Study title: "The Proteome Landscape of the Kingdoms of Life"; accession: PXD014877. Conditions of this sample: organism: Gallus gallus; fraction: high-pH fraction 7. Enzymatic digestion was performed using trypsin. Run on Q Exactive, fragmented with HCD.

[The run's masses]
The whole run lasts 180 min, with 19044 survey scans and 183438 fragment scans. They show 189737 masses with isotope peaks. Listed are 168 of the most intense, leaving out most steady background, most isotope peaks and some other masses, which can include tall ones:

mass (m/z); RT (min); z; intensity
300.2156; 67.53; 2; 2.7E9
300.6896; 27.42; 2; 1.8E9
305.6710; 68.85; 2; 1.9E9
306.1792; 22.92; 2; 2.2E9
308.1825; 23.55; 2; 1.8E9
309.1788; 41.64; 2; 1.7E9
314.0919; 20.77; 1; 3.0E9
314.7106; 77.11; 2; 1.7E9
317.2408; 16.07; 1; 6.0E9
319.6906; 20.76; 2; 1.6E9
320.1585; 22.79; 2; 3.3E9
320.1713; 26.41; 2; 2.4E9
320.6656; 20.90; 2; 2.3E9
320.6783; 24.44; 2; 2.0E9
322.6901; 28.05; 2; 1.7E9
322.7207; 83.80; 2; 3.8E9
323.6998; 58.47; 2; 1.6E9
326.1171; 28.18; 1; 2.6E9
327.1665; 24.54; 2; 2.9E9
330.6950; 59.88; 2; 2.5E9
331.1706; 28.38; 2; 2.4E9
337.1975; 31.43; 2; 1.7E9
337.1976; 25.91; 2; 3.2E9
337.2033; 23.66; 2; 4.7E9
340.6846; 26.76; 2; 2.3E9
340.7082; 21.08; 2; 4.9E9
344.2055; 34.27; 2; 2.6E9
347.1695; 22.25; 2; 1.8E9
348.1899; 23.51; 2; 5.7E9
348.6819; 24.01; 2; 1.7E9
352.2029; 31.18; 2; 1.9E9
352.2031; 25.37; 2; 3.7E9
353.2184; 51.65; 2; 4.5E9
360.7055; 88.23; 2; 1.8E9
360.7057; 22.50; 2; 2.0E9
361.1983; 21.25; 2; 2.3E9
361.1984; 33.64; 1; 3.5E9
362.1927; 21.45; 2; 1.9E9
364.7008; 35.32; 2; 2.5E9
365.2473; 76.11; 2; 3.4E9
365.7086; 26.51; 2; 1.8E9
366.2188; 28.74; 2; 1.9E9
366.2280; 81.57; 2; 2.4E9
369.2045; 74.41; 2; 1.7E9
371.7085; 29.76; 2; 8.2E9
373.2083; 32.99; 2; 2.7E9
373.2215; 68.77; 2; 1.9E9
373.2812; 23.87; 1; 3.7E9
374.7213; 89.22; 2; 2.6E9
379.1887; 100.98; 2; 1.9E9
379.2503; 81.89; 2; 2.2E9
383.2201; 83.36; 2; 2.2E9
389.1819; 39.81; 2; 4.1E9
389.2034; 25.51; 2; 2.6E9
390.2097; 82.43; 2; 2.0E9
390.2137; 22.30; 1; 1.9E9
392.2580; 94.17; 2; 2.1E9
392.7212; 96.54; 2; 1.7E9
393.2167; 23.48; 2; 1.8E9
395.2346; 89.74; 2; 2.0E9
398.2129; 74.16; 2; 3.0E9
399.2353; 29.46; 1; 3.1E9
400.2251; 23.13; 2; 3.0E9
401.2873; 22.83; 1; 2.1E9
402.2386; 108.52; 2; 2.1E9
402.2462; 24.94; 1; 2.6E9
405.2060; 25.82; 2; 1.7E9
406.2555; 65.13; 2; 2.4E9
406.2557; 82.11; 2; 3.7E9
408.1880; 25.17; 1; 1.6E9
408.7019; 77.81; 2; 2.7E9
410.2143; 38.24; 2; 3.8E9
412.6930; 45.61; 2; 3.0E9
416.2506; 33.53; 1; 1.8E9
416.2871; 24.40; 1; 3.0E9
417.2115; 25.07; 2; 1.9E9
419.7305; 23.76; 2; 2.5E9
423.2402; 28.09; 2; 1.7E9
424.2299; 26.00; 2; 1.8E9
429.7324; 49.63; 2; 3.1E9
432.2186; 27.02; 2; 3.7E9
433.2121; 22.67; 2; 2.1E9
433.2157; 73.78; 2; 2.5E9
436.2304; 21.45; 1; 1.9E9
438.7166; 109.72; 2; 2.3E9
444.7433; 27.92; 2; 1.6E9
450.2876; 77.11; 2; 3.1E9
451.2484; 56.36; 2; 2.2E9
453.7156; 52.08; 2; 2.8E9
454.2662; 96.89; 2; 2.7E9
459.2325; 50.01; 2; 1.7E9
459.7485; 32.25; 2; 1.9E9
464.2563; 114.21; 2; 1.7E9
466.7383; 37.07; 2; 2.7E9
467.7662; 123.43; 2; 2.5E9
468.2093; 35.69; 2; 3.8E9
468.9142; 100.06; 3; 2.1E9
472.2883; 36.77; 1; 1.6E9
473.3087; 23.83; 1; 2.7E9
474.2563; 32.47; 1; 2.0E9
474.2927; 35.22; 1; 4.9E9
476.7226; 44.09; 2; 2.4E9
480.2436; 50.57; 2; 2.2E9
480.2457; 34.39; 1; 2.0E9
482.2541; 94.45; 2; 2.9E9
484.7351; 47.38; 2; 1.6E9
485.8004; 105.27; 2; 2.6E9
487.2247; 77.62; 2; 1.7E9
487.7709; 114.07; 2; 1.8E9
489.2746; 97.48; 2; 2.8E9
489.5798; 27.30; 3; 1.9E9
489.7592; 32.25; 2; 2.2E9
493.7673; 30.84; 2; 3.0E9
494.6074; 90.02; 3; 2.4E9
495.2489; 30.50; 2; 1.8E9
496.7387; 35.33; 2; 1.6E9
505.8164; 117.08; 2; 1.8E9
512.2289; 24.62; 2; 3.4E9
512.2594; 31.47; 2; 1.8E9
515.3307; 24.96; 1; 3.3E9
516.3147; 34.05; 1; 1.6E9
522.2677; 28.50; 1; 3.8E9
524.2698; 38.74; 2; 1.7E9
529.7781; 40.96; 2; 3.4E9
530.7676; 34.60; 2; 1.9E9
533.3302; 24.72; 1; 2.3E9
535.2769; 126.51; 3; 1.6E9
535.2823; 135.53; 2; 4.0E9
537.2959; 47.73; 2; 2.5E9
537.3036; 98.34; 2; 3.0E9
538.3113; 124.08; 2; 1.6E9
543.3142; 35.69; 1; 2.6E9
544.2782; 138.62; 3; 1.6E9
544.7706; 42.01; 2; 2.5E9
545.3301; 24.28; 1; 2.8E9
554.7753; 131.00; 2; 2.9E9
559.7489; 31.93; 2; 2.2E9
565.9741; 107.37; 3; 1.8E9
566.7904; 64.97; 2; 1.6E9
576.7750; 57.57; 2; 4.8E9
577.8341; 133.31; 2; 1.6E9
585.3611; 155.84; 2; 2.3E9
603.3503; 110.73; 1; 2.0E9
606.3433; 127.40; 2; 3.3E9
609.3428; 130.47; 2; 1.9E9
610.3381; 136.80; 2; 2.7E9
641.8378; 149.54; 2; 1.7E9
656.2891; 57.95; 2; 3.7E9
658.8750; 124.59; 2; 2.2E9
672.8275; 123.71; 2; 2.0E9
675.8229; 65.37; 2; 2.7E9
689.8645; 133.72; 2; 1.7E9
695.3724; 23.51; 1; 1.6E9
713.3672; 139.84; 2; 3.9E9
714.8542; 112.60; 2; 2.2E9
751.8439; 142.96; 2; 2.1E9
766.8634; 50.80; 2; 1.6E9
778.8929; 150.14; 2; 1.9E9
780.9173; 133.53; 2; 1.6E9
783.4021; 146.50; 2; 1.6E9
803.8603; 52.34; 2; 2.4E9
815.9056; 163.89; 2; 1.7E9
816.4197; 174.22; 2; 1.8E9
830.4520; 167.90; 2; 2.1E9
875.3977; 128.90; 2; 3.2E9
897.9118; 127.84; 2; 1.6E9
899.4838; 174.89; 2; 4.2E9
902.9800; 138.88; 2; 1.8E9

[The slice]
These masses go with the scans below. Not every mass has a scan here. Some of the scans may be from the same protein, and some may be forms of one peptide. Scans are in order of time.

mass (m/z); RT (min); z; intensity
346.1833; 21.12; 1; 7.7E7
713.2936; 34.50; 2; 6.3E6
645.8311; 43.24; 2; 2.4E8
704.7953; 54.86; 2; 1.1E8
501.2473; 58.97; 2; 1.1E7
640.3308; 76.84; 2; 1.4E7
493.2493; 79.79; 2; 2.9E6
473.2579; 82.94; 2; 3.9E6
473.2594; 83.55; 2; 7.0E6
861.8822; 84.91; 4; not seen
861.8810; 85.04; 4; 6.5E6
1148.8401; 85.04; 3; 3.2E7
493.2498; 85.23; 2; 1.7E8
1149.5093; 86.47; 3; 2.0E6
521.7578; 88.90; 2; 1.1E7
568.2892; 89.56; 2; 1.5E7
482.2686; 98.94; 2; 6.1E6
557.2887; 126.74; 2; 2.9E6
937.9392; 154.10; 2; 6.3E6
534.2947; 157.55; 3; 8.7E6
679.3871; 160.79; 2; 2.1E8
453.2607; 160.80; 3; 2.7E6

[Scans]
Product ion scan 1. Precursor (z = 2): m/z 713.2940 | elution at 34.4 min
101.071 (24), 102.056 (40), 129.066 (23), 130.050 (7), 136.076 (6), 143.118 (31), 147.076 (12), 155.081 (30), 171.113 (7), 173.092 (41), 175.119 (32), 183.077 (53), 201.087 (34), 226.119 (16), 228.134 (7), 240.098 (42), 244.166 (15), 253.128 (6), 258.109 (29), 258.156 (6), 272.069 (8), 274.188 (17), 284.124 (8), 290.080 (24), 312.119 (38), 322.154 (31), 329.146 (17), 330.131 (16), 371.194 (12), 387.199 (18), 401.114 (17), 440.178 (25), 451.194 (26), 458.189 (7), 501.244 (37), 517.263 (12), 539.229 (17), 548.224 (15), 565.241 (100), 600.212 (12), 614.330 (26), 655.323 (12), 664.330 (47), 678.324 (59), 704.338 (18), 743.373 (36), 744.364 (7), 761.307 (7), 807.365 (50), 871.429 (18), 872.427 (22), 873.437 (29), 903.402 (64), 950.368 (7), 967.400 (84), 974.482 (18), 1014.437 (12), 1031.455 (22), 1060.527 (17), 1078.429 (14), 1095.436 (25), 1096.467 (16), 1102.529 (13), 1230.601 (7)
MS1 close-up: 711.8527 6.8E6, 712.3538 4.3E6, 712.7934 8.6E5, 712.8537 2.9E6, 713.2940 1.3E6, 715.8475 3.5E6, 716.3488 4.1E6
Peak identities: 101.07 imm. Q | 102.06 a1 | 173.09 a2 | 175.12 y1 | 183.08 b2-H2O | 201.09 b2 | 228.13 internal IN | 240.10 internal EQ-H2O | 258.11 internal EQ | 258.16 y2-CH4SO | 272.07 internal C(cam)E-H2O | 290.08 internal C(cam)E | 312.12 b3-H2O | 322.15 y2 | 329.15 internal AEQ | 330.13 b3 | 387.20 y3-CH4SO | 440.18 b4-H2O | 451.19 y3 | 458.19 b4 | 501.24 y4-CH4SO | 539.23 y8-H2O++ | 548.22 y8++ | 565.24 y4 | 600.21 b5-H2O | 614.33 y5-CH4SO | 678.32 y5 | 743.37 y6-CH4SO | 807.37 y6 | 903.40 y7-CH4SO | 950.37 y7-NH3 | 967.40 y7 | 1031.46 y8-CH4SO | 1078.43 y8-NH3
Plausible peptides:
  EAEQC(cam)EINEM(ox)R isolated at M+1 [99%]

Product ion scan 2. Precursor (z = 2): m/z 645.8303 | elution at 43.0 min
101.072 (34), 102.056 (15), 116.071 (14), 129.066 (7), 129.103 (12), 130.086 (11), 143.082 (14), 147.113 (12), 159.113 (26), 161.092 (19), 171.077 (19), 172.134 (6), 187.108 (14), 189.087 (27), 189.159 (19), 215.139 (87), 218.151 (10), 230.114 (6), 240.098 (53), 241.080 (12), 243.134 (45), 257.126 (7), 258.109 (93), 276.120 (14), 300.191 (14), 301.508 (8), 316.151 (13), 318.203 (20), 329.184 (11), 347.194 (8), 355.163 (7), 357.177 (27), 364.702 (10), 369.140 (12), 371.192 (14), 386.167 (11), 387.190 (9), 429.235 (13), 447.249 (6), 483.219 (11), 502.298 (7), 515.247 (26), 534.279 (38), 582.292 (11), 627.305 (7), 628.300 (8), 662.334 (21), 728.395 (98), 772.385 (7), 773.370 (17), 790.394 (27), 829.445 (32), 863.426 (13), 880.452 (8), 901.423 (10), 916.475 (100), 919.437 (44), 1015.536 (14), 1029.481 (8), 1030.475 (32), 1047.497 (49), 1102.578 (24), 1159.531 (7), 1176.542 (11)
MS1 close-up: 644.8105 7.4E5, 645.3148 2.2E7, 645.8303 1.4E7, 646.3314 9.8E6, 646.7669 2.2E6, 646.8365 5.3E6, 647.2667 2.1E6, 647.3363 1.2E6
Peak identities: 101.07 imm. Q | 102.06 imm. E | 129.10 y1-H2O | 130.09 y1-NH3 | 147.11 y1 | 161.09 a2 | 171.08 b2-H2O | 189.09 b2 | 258.11 b3-H2O | 276.12 b3 | 355.16 internal PEQ | 357.18 b4-H2O | 364.70 y6++ | 386.17 internal EQQ | 483.22 internal PEQQ | 502.30 y4 | 582.29 internal PEQQV | 728.40 y6 | 829.45 y7 | 916.48 y8 | 1015.54 y9 | 1102.58 y10
Plausible peptides:
  STSVSTPEQQVK [99%]

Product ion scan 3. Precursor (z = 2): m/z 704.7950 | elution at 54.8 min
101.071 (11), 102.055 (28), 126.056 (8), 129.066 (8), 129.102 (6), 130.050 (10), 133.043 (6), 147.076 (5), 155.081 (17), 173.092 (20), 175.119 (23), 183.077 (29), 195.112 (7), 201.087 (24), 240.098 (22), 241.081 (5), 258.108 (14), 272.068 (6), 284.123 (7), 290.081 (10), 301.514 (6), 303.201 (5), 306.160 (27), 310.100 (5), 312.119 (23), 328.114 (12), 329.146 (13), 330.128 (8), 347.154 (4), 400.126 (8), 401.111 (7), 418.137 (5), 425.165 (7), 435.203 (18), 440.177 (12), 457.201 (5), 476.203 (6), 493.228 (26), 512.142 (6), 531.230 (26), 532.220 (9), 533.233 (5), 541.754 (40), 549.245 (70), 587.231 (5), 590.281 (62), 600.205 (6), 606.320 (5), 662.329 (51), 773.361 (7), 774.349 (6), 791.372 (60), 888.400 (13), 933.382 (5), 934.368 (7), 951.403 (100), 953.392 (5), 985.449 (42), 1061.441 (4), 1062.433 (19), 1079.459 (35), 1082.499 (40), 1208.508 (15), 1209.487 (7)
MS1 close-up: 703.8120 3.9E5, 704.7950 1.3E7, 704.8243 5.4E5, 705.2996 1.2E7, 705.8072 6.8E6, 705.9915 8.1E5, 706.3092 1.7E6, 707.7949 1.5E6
Peak identities: 101.07 imm. Q | 102.06 a1 | 133.04 imm. C(cam) | 173.09 a2 | 175.12 y1 | 183.08 b2-H2O | 201.09 b2 | 240.10 internal EQ-H2O | 258.11 internal EQ | 272.07 internal C(cam)E-H2O | 290.08 internal C(cam)E | 306.16 y2 | 312.12 b3-H2O | 329.15 internal AEQ | 330.13 b3 | 400.13 internal EQC(cam)-H2O | 418.14 internal EQC(cam) | 435.20 y3 | 440.18 b4-H2O | 476.20 y7++ | 531.23 y4-H2O | 532.22 y4-NH3 | 549.25 y4 | 600.21 b5-H2O | 662.33 y5 | 773.36 y6-H2O | 774.35 y6-NH3 | 791.37 y6 | 934.37 y7-NH3 | 951.40 y7 | 1062.43 y8-NH3 | 1079.46 y8 | 1208.51 y9
Plausible peptides:
  EAEQC(cam)EINEMR [99%]

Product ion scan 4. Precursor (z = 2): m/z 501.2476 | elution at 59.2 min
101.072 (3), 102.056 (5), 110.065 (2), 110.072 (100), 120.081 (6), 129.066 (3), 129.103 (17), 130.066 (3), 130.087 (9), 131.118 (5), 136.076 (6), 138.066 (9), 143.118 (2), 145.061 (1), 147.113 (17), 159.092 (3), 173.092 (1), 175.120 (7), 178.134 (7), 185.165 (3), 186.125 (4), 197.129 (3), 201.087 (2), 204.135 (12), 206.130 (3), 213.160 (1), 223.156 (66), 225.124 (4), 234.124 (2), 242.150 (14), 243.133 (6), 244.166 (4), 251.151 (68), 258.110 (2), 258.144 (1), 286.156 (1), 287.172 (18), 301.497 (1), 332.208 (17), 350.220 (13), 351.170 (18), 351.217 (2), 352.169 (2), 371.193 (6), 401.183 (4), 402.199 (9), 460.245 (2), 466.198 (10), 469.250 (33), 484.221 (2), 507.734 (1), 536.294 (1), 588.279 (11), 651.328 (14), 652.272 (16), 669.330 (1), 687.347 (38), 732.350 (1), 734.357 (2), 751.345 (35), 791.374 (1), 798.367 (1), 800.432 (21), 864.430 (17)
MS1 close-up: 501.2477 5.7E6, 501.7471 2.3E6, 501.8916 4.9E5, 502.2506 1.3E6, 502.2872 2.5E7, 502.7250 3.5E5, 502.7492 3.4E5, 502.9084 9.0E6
Peak identities: 110.07 imm. H | 129.10 y1-H2O | 130.09 y1-NH3 | 147.11 y1 | 159.09 imm. W | 185.17 internal LV-CO | 186.13 y2-H2O | 204.14 y2 | 213.16 internal LV | 223.16 a2 | 251.15 b2 | 286.16 internal VW | 287.17 y3-CH4SO | 332.21 b3-H2O | 350.22 b3 | 351.17 y3 | 401.18 internal VWD | 402.20 y4-CH4SO | 466.20 y4 | 469.25 prec-CH4SO++ | 536.29 b4 | 588.28 y5-CH4SO | 651.33 b5 | 652.27 y5 | 687.35 y6-CH4SO | 751.35 y6 | 798.37 b6 | 800.43 y7-CH4SO | 864.43 y7
Plausible peptides:
  HLVWDM(ox)GK [99%]

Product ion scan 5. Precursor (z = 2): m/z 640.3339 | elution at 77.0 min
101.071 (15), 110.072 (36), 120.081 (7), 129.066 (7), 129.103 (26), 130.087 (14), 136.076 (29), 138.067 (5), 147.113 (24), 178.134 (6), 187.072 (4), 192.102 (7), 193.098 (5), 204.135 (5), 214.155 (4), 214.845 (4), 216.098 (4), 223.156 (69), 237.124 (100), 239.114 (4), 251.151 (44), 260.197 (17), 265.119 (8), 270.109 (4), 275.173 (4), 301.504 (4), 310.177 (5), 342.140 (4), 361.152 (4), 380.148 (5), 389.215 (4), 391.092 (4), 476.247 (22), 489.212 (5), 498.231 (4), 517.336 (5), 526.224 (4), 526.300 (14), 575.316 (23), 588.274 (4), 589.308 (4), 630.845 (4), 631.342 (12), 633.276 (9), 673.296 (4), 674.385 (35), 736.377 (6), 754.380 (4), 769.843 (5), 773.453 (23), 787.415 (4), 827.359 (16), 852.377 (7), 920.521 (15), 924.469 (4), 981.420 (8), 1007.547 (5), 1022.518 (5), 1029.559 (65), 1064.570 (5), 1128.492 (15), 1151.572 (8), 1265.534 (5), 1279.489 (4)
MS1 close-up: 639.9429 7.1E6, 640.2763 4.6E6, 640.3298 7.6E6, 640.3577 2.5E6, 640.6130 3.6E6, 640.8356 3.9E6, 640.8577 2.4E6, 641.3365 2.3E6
Peak identities: 101.07 a2 | 120.08 imm. F | 129.07 b2 | 129.10 y1-H2O | 130.09 y1-NH3 | 147.11 y1 | 204.14 y2 | 216.10 b3 | 275.17 y3 | 342.14 b5-H2O | 389.22 y4 | 476.25 y5 | 489.21 b6-H2O | 575.32 y6 | 588.27 b7-H2O | 674.39 y7 | 773.45 y8 | 920.52 y9 | 1007.55 y10 | 1064.57 y11
Plausible peptides:
  GASGSFVVVSNAGK [99%]
Another precursor seems to contribute: TYDATTHFETTC(cam)DDIK (3+, m/z 639.94): 260.20 y2 | 265.12 b2 | 380.15 b3 | 852.38 y7 | 981.42 y8 | 1128.49 y9

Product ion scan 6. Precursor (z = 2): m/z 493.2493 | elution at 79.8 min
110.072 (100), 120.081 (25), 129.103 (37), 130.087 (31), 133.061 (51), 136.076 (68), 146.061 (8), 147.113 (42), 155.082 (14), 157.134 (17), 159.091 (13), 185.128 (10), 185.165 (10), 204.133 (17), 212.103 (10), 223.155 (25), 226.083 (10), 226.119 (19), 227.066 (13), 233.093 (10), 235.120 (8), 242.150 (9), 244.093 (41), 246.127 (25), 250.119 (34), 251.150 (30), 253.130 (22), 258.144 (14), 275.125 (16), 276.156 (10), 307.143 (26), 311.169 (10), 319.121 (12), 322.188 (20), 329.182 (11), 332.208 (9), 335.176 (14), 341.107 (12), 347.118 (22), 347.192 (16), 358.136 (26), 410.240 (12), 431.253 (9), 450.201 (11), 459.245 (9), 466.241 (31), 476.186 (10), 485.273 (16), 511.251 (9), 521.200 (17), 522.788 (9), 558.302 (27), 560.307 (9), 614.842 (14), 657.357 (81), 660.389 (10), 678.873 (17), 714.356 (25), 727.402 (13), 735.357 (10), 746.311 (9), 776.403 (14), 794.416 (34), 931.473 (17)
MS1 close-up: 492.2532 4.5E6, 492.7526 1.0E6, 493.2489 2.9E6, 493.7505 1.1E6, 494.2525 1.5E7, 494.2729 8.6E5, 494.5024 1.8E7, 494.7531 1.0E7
Against scan 4, this peptide measures about 16.00 Da lighter. Shared peaks include scan 4's b2, y1 and y2. Shifted by that mass: scan 4's y3 to 335.18, y4 to 450.20, y6 to 735.36.
Peak identities: 110.07 imm. H | 129.10 y1-H2O | 130.09 y1-NH3 | 147.11 y1 | 159.09 imm. W | 204.13 y2 | 223.16 a2 | 251.15 b2 | 332.21 b3-H2O | 335.18 y3 | 450.20 y4 | 735.36 y6
Plausible peptides:
  HLVWDMGK [99%]

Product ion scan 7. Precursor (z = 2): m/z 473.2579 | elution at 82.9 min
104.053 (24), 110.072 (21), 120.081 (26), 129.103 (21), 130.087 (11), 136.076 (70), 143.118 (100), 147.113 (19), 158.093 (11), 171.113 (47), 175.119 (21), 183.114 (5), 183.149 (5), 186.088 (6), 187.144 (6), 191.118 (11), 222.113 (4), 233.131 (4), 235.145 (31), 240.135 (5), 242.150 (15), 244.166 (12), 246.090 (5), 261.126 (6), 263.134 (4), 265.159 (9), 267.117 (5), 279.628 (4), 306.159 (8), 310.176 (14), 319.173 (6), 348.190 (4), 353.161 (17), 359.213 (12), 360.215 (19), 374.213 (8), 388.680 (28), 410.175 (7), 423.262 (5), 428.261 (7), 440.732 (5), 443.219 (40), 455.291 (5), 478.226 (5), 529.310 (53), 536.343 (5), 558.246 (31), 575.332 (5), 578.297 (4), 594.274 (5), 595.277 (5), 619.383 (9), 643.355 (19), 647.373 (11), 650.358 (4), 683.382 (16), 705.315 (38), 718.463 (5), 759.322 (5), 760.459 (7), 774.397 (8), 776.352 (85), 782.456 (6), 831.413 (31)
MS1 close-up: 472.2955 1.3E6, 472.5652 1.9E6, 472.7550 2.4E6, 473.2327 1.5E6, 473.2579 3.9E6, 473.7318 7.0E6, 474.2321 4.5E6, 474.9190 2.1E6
Peak identities: 104.05 imm. M | 129.10 y1-H2O | 130.09 y1-NH3 | 136.08 imm. Y | 147.11 y1 | 235.15 a2 | 263.13 b2 | 310.18 y2 | 374.21 internal M(ox)II | 410.18 b3 | 423.26 y3 | 536.34 y4 | 619.38 y5-CH4SO | 683.38 y5 | 782.46 y6
Plausible peptides:
  YVM(ox)IIYK [99%]

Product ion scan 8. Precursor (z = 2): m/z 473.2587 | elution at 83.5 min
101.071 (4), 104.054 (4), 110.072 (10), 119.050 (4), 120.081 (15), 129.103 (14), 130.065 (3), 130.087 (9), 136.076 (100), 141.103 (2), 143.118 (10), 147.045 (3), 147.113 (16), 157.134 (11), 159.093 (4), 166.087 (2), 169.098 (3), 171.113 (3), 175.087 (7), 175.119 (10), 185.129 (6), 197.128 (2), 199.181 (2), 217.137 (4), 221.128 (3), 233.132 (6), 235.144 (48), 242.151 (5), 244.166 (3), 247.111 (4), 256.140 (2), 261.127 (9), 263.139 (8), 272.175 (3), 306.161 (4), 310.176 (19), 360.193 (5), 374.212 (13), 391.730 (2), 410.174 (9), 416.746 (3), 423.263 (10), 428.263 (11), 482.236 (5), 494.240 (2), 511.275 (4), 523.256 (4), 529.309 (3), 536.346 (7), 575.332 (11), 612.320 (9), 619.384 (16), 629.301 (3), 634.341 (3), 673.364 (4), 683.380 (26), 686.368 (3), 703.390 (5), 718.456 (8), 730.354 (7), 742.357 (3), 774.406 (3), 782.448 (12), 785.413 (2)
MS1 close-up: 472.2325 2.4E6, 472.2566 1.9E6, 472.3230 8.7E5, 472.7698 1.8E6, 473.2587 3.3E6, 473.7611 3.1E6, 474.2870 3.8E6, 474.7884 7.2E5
The same precursor as scan 7. Shared peaks include that scan's b2, b3, y1, y2, y3, y4, y5 and y6.
Peak identities: 104.05 imm. M | 129.10 y1-H2O | 130.09 y1-NH3 | 136.08 imm. Y | 147.11 y1 | 233.13 internal M(ox)I-CO | 235.14 a2 | 247.11 internal VM(ox) | 261.13 internal M(ox)I | 263.14 b2 | 310.18 y2 | 360.19 internal VM(ox)I | 374.21 internal M(ox)II | 391.73 y6++ | 410.17 b3 | 423.26 y3 | 523.26 b4 | 536.35 y4 | 619.38 y5-CH4SO | 683.38 y5 | 782.45 y6
Plausible peptides:
  YVM(ox)IIYK [99%]

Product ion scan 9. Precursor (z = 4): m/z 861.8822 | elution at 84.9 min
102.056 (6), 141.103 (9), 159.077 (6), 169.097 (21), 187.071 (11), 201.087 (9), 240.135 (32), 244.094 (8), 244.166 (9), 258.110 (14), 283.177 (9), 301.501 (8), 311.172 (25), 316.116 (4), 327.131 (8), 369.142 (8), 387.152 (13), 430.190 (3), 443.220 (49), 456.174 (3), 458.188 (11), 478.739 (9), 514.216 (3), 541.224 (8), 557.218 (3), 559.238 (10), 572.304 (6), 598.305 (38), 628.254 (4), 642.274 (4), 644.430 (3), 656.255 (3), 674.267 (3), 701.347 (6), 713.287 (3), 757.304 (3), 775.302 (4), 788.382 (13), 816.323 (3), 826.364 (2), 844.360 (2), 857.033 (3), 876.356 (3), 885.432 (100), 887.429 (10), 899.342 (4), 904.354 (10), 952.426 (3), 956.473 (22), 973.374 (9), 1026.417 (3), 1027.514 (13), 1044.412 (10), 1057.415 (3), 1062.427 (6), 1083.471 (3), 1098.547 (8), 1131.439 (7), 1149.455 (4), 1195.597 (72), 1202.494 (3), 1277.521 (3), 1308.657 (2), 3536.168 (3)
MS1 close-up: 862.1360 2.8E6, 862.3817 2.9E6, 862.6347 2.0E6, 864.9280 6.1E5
Peak identities: 102.06 imm. E | 141.10 internal PA-CO | 159.08 a2 | 169.10 internal PA | 187.07 b2 | 201.09 internal AE | 240.14 internal PAA | 244.09 internal EN | 244.17 y2 | 258.11 b3 | 311.17 internal PAAA | 316.12 internal DAE | 369.14 b4-H2O | 387.15 b4 | 430.19 a5 | 443.22 y8++ | 458.19 b5 | 478.74 y9++ | 514.22 internal PSEAE | 541.22 b6-H2O | 559.24 b6 | 572.30 y5 | 598.31 y12++ | 628.25 b7-H2O | 642.27 internal PSEAEQ | 701.35 y6 | 757.30 b8-H2O | 788.38 y7 | 876.36 a9 | 885.43 y8 | 904.35 b9 | 956.47 y9 | 973.37 b10-H2O | 1027.51 y10 | 1044.41 b11-H2O | 1062.43 b11 | 1098.55 y11 | 1131.44 b12-H2O | 1149.46 b12 | 1195.60 y12 | 1202.49 b13-H2O | 1277.52 b14
Plausible peptides:
  ADAEATSEESASAGEEQENETLPAAAPSEAEQPK [99%]

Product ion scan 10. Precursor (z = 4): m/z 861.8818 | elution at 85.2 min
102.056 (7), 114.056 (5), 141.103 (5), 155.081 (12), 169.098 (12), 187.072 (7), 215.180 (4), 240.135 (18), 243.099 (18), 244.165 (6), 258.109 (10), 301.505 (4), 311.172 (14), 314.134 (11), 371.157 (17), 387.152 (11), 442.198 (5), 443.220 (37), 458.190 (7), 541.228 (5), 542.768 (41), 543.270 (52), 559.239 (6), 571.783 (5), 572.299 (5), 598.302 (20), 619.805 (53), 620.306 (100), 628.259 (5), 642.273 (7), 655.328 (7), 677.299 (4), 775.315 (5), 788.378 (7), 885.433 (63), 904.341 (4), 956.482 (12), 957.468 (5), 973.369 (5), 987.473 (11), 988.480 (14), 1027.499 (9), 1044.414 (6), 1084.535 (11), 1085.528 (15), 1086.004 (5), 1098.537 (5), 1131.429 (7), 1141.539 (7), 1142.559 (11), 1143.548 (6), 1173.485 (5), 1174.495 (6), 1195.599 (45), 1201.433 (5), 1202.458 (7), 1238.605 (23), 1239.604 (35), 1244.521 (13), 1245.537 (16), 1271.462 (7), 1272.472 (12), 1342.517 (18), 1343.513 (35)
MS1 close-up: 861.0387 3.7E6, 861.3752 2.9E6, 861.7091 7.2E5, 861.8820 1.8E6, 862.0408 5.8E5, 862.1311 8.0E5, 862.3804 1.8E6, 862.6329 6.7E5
Same precursor as scan 9 and at about the same time. Shared peaks include scan 9's y7, y8, y8++, y9, y10, y11, y12 and y12++.
Peak identities: 102.06 imm. E | 187.07 b2 | 240.14 internal PAA | 244.17 y2 | 258.11 b3 | 311.17 internal PAAA | 314.13 internal PSE | 387.15 b4 | 443.22 y8++ | 458.19 b5 | 541.23 b6-H2O | 559.24 b6 | 572.30 y5 | 598.30 y12++ | 628.26 b7-H2O | 642.27 internal PSEAEQ | 775.32 b8 | 788.38 y7 | 885.43 y8 | 956.48 y9 | 973.37 b10-H2O | 1027.50 y10 | 1044.41 b11-H2O | 1098.54 y11 | 1195.60 y12
Plausible peptides:
  ADAEATSEESASAGEEQENETLPAAAPSEAEQPK [90%]

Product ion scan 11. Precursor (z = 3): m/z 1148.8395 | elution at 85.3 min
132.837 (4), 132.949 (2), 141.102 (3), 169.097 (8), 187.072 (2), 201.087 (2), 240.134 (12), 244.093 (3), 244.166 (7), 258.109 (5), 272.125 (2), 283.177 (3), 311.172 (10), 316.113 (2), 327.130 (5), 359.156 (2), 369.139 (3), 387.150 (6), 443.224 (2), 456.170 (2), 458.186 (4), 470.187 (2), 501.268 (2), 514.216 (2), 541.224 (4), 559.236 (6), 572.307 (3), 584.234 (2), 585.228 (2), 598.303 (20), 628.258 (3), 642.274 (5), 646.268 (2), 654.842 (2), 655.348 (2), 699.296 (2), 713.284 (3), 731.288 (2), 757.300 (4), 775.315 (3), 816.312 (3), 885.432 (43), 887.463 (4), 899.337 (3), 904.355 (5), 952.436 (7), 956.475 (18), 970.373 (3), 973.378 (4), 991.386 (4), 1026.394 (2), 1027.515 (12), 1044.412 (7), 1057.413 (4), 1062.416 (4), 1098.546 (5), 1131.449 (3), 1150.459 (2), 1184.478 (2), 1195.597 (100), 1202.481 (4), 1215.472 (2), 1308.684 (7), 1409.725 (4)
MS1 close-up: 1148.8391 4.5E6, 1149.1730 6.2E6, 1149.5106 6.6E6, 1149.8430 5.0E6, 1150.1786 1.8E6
Same neutral mass as scan 10, at another charge and at about the same time. The peaks in common include scan 10's y5, y8, y8++, y9, y10, y11, y12 and y12++.
Peak identities: 141.10 internal PA-CO | 169.10 internal PA | 187.07 b2 | 201.09 internal AE | 240.13 internal PAA | 244.09 internal EN | 244.17 y2 | 258.11 b3 | 272.13 internal AEA | 311.17 internal PAAA | 316.11 internal DAE | 359.16 a4 | 369.14 b4-H2O | 387.15 b4 | 443.22 y8++ | 458.19 b5 | 501.27 y4 | 514.22 internal PSEAE | 541.22 b6-H2O | 559.24 b6 | 572.31 y5 | 598.30 y12++ | 628.26 b7-H2O | 642.27 internal PSEAEQ | 646.27 b7 | 654.84 y13++ | 655.35 y13++ M+1 | 757.30 b8-H2O | 775.32 b8 | 885.43 y8 | 904.36 b9 | 956.48 y9 | 973.38 b10-H2O | 991.39 b10 | 1027.52 y10 | 1044.41 b11-H2O | 1062.42 b11 | 1098.55 y11 | 1131.45 b12-H2O | 1195.60 y12 | 1202.48 b13-H2O | 1308.68 y13 | 1409.73 y14
Plausible peptides:
  ADAEATSEESASAGEEQENETLPAAAPSEAEQPK [99%]

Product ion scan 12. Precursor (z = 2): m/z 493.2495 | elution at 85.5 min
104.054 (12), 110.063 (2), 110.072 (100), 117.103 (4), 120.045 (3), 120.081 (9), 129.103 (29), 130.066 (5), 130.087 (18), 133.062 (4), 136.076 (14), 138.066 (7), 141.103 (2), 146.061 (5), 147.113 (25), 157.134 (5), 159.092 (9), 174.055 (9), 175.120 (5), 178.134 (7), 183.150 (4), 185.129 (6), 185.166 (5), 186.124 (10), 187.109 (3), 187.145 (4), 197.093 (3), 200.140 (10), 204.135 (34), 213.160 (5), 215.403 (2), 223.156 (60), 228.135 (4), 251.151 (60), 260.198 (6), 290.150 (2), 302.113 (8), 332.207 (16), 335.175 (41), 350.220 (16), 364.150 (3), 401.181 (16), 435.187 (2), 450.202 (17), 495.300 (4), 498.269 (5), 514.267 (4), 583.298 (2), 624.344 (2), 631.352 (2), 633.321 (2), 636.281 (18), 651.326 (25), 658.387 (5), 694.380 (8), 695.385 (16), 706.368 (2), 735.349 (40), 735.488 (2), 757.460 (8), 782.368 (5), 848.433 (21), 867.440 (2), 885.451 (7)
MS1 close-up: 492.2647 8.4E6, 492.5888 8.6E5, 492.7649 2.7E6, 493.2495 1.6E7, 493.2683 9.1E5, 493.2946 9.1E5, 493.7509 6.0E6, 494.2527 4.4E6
Same precursor as scan 6, but 6 min later. The peaks in common include scan 6's b2, y1, y2, y3, y4 and y6.
Peak identities: 104.05 imm. M | 110.07 imm. H | 129.10 y1-H2O | 130.09 y1-NH3 | 147.11 y1 | 159.09 imm. W | 185.17 internal LV-CO | 186.12 y2-H2O | 187.11 y2-NH3 | 204.14 y2 | 213.16 internal LV | 223.16 a2 | 251.15 b2 | 302.11 internal WD | 332.21 b3-H2O | 335.18 y3 | 350.22 b3 | 401.18 internal VWD | 450.20 y4 | 514.27 internal LVWD | 633.32 b5-H2O | 636.28 y5 | 651.33 b5 | 735.35 y6 | 782.37 b6 | 848.43 y7
Plausible peptides:
  HLVWDMGK [99%]

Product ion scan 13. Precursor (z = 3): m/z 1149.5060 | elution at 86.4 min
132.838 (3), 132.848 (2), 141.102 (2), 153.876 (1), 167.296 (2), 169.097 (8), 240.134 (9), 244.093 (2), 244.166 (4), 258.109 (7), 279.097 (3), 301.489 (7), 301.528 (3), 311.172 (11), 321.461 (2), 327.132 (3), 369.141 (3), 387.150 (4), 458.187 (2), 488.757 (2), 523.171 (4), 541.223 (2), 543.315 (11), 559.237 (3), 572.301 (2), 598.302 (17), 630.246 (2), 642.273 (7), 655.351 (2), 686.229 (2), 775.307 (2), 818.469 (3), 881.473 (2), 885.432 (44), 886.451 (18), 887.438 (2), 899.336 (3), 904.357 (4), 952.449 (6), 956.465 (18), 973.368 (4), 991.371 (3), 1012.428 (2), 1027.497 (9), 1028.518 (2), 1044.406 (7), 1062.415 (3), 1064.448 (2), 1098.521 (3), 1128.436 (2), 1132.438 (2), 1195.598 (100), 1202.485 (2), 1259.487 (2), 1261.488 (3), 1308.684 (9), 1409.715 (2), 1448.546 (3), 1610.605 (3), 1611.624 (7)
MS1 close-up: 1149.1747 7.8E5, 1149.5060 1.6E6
Peak identities: 141.10 internal PA-CO | 169.10 internal PA | 240.13 internal PAA | 244.09 internal EN | 244.17 y2 | 258.11 b3 | 311.17 internal PAAA | 369.14 b4-H2O | 387.15 b4 | 458.19 b5 | 541.22 b6-H2O | 559.24 b6 | 572.30 y5 | 598.30 y12++ | 642.27 internal PSEAEQ | 775.31 b8 | 885.43 y8 | 904.36 b9 | 956.47 y9 | 973.37 b10-H2O | 991.37 b10 | 1027.50 y10 | 1044.41 b11-H2O | 1062.42 b11 | 1098.52 y11 | 1195.60 y12 | 1202.49 b13-H2O | 1259.49 b14-H2O | 1308.68 y13 | 1409.72 y14
Plausible peptides:
  ADAEATSEESASAGEEQENETLPAAAPSEAEQPK isolated at M+2 [80%]
  ADAEATSEESASAGEEQEN(deam)ETLPAAAPSEAEQPK isolated at M+1 [15%]
Deamidation and a 13C precursor both add about 1 Da.

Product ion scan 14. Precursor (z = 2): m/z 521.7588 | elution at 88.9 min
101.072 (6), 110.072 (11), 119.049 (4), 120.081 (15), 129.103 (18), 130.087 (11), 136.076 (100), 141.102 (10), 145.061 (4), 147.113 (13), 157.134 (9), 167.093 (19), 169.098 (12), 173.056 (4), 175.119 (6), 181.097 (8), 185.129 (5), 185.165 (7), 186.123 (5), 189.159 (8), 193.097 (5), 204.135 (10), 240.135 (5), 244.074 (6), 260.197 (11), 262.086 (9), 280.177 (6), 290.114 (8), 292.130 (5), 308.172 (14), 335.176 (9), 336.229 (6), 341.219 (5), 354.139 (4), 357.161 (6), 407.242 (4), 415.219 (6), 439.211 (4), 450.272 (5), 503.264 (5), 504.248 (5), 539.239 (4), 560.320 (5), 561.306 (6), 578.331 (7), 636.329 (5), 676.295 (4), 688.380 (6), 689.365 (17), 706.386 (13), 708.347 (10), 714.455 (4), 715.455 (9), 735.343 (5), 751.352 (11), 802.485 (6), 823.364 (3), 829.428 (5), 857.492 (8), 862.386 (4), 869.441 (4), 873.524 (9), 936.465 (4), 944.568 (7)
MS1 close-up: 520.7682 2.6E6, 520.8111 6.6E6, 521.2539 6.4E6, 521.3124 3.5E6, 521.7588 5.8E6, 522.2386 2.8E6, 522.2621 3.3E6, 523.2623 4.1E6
Compared with scan 12, this peptide measures about 57.02 Da heavier. The peaks in common include that scan's y1, y2, y3 and y6. Moved by the same mass: scan 12's b2 to 308.17, b3 to 407.24, b5 to 708.35.
Peak identities: 110.07 imm. H | 129.10 y1-H2O | 130.09 y1-NH3 | 147.11 y1 | 167.09 a1 | 186.12 y2-H2O | 204.14 y2 | 280.18 a2 | 308.17 b2 | 335.18 y3 | 407.24 b3 | 708.35 b5 | 735.34 y6
Plausible peptides:
  H(cam)LVWDMGK [50%]
  (cam)-HLVWDMGK [20%]
  something else [30%]
Too few site-determining ions to place the modification firmly.

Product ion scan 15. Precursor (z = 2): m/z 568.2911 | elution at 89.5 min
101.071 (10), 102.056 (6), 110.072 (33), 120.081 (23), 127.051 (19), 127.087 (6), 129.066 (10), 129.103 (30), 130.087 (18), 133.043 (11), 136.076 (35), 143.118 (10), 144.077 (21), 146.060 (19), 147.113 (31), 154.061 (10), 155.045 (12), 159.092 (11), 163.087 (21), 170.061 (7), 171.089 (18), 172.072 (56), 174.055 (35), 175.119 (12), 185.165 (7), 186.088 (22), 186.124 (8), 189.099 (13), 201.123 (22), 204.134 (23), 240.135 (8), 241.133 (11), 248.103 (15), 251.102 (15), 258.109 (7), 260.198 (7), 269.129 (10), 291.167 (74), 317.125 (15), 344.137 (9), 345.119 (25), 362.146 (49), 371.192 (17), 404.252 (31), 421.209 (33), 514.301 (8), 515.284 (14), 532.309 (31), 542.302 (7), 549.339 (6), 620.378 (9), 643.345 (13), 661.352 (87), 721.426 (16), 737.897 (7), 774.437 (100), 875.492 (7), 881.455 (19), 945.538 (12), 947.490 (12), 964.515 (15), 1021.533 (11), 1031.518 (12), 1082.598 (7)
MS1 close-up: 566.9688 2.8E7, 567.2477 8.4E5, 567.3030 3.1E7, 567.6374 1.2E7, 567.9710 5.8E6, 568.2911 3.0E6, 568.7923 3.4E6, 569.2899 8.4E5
Peak identities: 101.07 imm. Q | 102.06 imm. E | 129.10 y1-H2O | 130.09 y1-NH3 | 144.08 a2 | 147.11 y1 | 154.06 b2-H2O | 155.05 b2-NH3 | 159.09 imm. W | 172.07 b2 | 186.12 y2-H2O | 201.12 internal IS | 204.13 y2 | 248.10 internal GW(kyn) | 258.11 internal EQ | 291.17 y3 | 344.14 b3-H2O | 345.12 b3-NH3 | 362.15 b3 | 371.19 internal LEQ | 404.25 y4 | 514.30 y5-H2O | 515.28 y5-NH3 | 532.31 y5 | 643.35 y6-H2O | 661.35 y6 | 774.44 y7 | 947.49 y8-NH3 | 964.52 y8 | 1021.53 y9
Plausible peptides:
  NGW(kyn)LEQISGK [90%]

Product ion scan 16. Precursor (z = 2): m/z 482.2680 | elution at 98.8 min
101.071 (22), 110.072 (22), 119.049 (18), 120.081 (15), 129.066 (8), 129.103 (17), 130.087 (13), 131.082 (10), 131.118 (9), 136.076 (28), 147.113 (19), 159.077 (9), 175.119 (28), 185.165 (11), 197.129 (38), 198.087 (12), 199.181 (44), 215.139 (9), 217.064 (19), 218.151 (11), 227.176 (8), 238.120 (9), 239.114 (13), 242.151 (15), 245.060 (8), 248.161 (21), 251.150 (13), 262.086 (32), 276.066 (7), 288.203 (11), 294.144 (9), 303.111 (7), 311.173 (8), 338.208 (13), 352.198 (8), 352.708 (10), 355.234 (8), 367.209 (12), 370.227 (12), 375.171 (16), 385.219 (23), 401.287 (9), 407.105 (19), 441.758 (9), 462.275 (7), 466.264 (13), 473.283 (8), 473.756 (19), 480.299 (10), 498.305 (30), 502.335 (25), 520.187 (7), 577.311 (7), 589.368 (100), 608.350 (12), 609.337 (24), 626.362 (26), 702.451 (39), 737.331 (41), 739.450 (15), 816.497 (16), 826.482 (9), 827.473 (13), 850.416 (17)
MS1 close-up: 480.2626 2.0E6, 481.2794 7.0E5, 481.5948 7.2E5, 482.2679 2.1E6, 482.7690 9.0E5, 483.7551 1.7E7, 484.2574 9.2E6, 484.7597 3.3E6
Peak identities: 175.12 y1 | 198.09 b2-CH4SO | 245.06 b2-NH3 | 262.09 b2 | 288.20 y2 | 311.17 b3-CH4SO | 375.17 b3 | 401.29 y3 | 473.76 prec-NH3++ | 502.34 y4 | 589.37 y5 | 702.45 y6 | 816.50 y7
Plausible peptides:
  M(ox)NLSTLLR [99%]

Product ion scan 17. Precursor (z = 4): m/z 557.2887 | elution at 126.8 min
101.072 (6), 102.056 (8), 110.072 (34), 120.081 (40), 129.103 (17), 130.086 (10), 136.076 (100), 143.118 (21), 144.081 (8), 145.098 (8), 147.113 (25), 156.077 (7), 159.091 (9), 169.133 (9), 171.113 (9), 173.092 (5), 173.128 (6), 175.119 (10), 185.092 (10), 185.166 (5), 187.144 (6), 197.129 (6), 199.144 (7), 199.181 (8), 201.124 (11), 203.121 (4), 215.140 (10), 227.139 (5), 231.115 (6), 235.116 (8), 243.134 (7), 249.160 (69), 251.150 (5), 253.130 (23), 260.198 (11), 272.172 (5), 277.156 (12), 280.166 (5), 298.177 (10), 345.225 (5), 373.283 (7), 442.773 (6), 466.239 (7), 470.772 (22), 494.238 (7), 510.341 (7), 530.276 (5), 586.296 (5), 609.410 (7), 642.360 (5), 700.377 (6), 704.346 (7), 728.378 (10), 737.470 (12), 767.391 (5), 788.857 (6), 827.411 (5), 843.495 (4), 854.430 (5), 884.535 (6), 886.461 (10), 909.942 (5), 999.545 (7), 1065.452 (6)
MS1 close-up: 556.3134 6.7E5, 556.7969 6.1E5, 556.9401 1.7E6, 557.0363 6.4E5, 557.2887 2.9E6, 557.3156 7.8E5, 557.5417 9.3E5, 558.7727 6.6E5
Peak identities: 101.07 imm. Q | 102.06 imm. E | 110.07 imm. H | 120.08 imm. F | 129.10 y1-H2O | 130.09 y1-NH3 | 136.08 imm. Y | 147.11 y1 | 187.14 y3++ | 215.14 internal LE-CO | 243.13 internal LE | 249.16 a2 | 251.15 internal HL | 260.20 y2 | 277.16 b2 | 373.28 y3 | 442.77 y7++ | 494.24 internal LENH | 510.34 y4 | 609.41 y5 | 728.38 y13++ | 737.47 y6 | 884.54 y7 | 909.94 y16-NH3++
Plausible peptides:
  YILENHPGTN(deam)SNFQVHLLK isolated at M+1 [45%]
  YILENHPGTNSN(deam)FQVHLLK isolated at M+1 [30%]
  YILEN(deam)HPGTNSNFQVHLLK isolated at M+1 [10%]

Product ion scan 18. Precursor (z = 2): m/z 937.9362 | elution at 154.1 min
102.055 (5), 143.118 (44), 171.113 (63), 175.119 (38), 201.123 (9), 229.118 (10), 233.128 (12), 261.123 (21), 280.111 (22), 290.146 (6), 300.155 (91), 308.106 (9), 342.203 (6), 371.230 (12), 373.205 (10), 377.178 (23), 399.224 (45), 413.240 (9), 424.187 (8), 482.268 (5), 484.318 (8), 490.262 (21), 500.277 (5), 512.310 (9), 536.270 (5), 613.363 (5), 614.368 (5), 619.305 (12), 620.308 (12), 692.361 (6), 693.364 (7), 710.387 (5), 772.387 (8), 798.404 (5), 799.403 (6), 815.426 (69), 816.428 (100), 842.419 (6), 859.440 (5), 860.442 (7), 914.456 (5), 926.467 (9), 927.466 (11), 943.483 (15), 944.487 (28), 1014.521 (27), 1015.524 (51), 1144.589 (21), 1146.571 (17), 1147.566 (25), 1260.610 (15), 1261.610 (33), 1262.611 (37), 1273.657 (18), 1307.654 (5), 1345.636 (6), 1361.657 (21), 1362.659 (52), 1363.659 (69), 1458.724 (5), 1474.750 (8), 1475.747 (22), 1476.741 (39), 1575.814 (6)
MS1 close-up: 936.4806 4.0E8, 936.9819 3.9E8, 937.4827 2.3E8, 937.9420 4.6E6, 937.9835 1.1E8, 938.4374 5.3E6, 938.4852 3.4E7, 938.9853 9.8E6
Peak identities: 102.06 imm. E | 280.11 a2 | 308.11 b2 | 373.21 y3 | 536.27 y4 | 943.48 y8-NH3 | 1144.59 y10 | 1307.65 y11
Plausible peptides:
  C(cam)FPYYPSPDVLYPEK [50%]
  M(ox)IYSGNMRRPSQMMR isolated at M+1 [5%]
  something else [45%]
More than one sequence is compatible with the scan.

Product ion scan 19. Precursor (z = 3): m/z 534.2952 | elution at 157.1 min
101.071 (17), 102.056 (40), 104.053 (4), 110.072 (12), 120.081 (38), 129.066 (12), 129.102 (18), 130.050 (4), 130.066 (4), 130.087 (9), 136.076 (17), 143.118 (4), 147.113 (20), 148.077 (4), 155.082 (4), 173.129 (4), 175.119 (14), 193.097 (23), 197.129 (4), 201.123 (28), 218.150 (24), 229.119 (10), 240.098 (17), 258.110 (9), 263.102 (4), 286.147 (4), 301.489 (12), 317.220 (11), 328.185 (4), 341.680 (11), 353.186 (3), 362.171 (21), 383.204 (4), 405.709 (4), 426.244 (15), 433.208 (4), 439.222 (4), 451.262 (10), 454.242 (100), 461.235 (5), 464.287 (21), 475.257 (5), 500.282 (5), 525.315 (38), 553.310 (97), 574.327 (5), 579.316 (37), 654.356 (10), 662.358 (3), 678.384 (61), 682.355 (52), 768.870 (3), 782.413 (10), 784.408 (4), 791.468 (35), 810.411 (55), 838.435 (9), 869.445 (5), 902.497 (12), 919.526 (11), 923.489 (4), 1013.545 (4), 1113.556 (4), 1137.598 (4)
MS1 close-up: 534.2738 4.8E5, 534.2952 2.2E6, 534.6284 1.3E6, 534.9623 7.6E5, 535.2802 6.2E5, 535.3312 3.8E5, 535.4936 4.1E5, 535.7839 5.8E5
Peak identities: 101.07 imm. Q | 102.06 imm. E | 120.08 imm. F | 129.10 y1-H2O | 130.09 y1-NH3 | 147.11 y1 | 201.12 y2-NH3 | 218.15 y2 | 229.12 internal VE | 240.10 internal EQ-H2O | 258.11 internal EQ | 263.10 internal DF | 317.22 y3 | 328.19 internal LVD | 341.68 b6++ | 362.17 internal VDF | 383.20 b3 | 405.71 b7++ | 426.24 a4 | 433.21 internal DFVA | 451.26 y8-H2O++ | 454.24 b4 | 464.29 y4 | 475.26 internal LVDF | 525.32 a5 | 553.31 b5 | 574.33 y10++ | 579.32 y5 | 654.36 a6 | 678.38 y6 | 682.36 b6 | 782.41 a7 | 791.47 y7 | 810.41 b7 | 902.50 y8-NH3 | 919.53 y8 | 923.49 b8 | 1137.60 b10
Plausible peptides:
  REPAVEQLVDFVAK [99%]

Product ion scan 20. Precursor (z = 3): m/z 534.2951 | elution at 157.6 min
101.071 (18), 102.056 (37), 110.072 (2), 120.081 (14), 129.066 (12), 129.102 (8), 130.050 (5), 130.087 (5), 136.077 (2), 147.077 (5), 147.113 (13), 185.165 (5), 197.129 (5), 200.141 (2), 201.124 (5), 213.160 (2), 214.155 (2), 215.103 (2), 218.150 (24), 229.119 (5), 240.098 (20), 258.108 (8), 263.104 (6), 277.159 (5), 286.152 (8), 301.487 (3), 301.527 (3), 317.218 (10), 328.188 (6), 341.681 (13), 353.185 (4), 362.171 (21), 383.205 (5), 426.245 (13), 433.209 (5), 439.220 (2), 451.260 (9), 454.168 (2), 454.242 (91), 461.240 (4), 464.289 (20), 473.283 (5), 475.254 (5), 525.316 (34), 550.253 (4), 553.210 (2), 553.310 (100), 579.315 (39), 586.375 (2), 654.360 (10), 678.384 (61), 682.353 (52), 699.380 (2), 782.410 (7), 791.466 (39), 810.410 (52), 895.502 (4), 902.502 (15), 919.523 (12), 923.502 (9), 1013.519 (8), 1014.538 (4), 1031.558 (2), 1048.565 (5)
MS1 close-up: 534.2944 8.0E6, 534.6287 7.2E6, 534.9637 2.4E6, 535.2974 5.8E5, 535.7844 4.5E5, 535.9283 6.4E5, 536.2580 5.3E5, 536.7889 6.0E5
The same precursor as scan 19. Shared peaks include scan 19's y1, y2, y3, y4, y5, y6, y7 and y8.
Peak identities: 101.07 imm. Q | 102.06 imm. E | 120.08 imm. F | 129.10 y1-H2O | 130.09 y1-NH3 | 147.11 y1 | 185.17 internal LV-CO | 200.14 y2-H2O | 201.12 y2-NH3 | 213.16 internal LV | 215.10 internal VD | 218.15 y2 | 229.12 internal VE | 240.10 internal EQ-H2O | 258.11 internal EQ | 263.10 internal DF | 277.16 b5++ | 286.15 b2 | 317.22 y3 | 328.19 internal LVD | 341.68 b6++ | 362.17 internal VDF | 383.21 b3 | 426.25 a4 | 433.21 internal DFVA | 451.26 y8-H2O++ | 454.24 b4 | 461.24 internal VDFV | 464.29 y4 | 475.25 internal LVDF | 525.32 a5 | 553.31 b5 | 579.32 y5 | 654.36 a6 | 678.38 y6 | 682.35 b6 | 791.47 y7 | 810.41 b7 | 895.50 a8 | 902.50 y8-NH3 | 919.52 y8 | 923.50 b8 | 1048.57 y9
Plausible peptides:
  REPAVEQLVDFVAK [99%]

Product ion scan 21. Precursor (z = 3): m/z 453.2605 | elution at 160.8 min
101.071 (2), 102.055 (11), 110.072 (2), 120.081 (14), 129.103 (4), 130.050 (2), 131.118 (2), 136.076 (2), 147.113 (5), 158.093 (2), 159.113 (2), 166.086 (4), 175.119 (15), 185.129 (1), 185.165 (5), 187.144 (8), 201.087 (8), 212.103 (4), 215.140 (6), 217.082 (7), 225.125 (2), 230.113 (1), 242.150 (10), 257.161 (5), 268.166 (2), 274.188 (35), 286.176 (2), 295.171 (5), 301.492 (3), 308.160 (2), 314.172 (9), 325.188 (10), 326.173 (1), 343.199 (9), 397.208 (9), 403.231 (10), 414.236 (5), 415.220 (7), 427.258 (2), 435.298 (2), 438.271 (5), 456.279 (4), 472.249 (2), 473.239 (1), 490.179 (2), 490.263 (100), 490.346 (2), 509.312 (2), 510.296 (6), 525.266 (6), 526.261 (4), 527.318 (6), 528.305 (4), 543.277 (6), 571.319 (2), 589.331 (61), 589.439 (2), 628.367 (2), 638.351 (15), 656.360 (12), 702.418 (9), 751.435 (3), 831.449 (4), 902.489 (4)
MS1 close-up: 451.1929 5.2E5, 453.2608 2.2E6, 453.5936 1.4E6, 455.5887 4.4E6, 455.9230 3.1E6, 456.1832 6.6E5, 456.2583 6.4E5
Peak identities: 101.07 imm. Q | 102.06 imm. E | 158.09 y1-NH3 | 175.12 y1 | 185.13 internal IA | 187.14 internal TI-CO | 201.09 internal AE | 212.10 internal QT-H2O | 215.14 internal TI | 217.08 internal SE | 225.13 b2-NH3 | 230.11 internal QT | 242.15 b2 | 257.16 y2-NH3 | 268.17 internal TIA-H2O | 274.19 y2 | 286.18 internal TIA | 295.17 y5++ | 314.17 internal IAE | 325.19 b3-H2O | 326.17 b3-NH3 | 343.20 b3 | 403.23 y3 | 414.24 internal QTIA | 415.22 internal TIAE | 427.26 internal IAEI | 438.27 b4-H2O | 456.28 b4 | 472.25 y4-H2O | 473.24 y4-NH3 | 490.26 y4 | 509.31 b5-H2O | 510.30 b5-NH3 | 527.32 b5 | 571.32 y5-H2O | 589.33 y5 | 628.37 a6 | 638.35 b6-H2O | 656.36 b6 | 702.42 y6 | 751.44 b7-H2O | 831.45 y7 | 902.49 y8
Plausible peptides:
  IQTIAEIVSEVR [98%]

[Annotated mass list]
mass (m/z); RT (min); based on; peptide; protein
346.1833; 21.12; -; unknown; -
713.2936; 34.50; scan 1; EAEQC(cam)EINEM(ox)R isolated at M+1; NCAPG
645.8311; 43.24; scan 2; STSVSTPEQQVK; HP1BP3
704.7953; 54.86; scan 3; EAEQC(cam)EINEMR; NCAPG
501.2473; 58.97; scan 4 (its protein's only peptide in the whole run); HLVWDM(ox)GK; SDHC (rests on one peptide)
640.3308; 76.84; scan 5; GASGSFVVVSNAGK; HP1BP3
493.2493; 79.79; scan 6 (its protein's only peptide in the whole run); HLVWDMGK; SDHC (rests on one peptide)
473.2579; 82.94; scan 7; YVM(ox)IIYK; NCAPG
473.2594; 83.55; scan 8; YVM(ox)IIYK; NCAPG
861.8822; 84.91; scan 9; ADAEATSEESASAGEEQENETLPAAAPSEAEQPK; HP1BP3
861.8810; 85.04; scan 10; ADAEATSEESASAGEEQENETLPAAAPSEAEQPK; HP1BP3
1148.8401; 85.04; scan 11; ADAEATSEESASAGEEQENETLPAAAPSEAEQPK; HP1BP3
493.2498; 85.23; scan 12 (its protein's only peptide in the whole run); HLVWDMGK; SDHC (rests on one peptide)
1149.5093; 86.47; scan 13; ADAEATSEESASAGEEQENETLPAAAPSEAEQPK isolated at M+2 (uncertain); HP1BP3
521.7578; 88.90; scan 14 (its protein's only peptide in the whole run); H(cam)LVWDMGK (uncertain); SDHC, if the peptide is right (rests on one peptide)
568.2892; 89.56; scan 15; NGW(kyn)LEQISGK; HP1BP3
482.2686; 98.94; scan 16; M(ox)NLSTLLR; NCAPG
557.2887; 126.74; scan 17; YILENHPGTN(deam)SNFQVHLLK isolated at M+1 (uncertain); HP1BP3
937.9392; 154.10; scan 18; C(cam)FPYYPSPDVLYPEK (uncertain); HP1BP3, if the peptide is right
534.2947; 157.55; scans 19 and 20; REPAVEQLVDFVAK; NCAPG
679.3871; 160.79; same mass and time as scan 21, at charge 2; IQTIAEIVSEVR; NCAPG
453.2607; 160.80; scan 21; IQTIAEIVSEVR; NCAPG

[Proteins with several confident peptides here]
- Scans 1, 3, 7, 8, 16, 19, 20 and 21: 5 peptides of Non-SMC condensin I complex subunit G (NCAPG, A0A1D5PE93). These scans cover residues 54-74, 461-472, 540-550 and 1026-1033 of its 1038 residues.
- Scans 2, 5, 9, 10, 11, 13, 15 and 17: 5 peptides of Heterochromatin protein 1-binding protein 3 (HP1BP3, Q5ZM33). These scans cover residues 66-99, 224-237, 248-259, 368-386 and 395-404 of its 559 residues. Scan 18 may belong here too.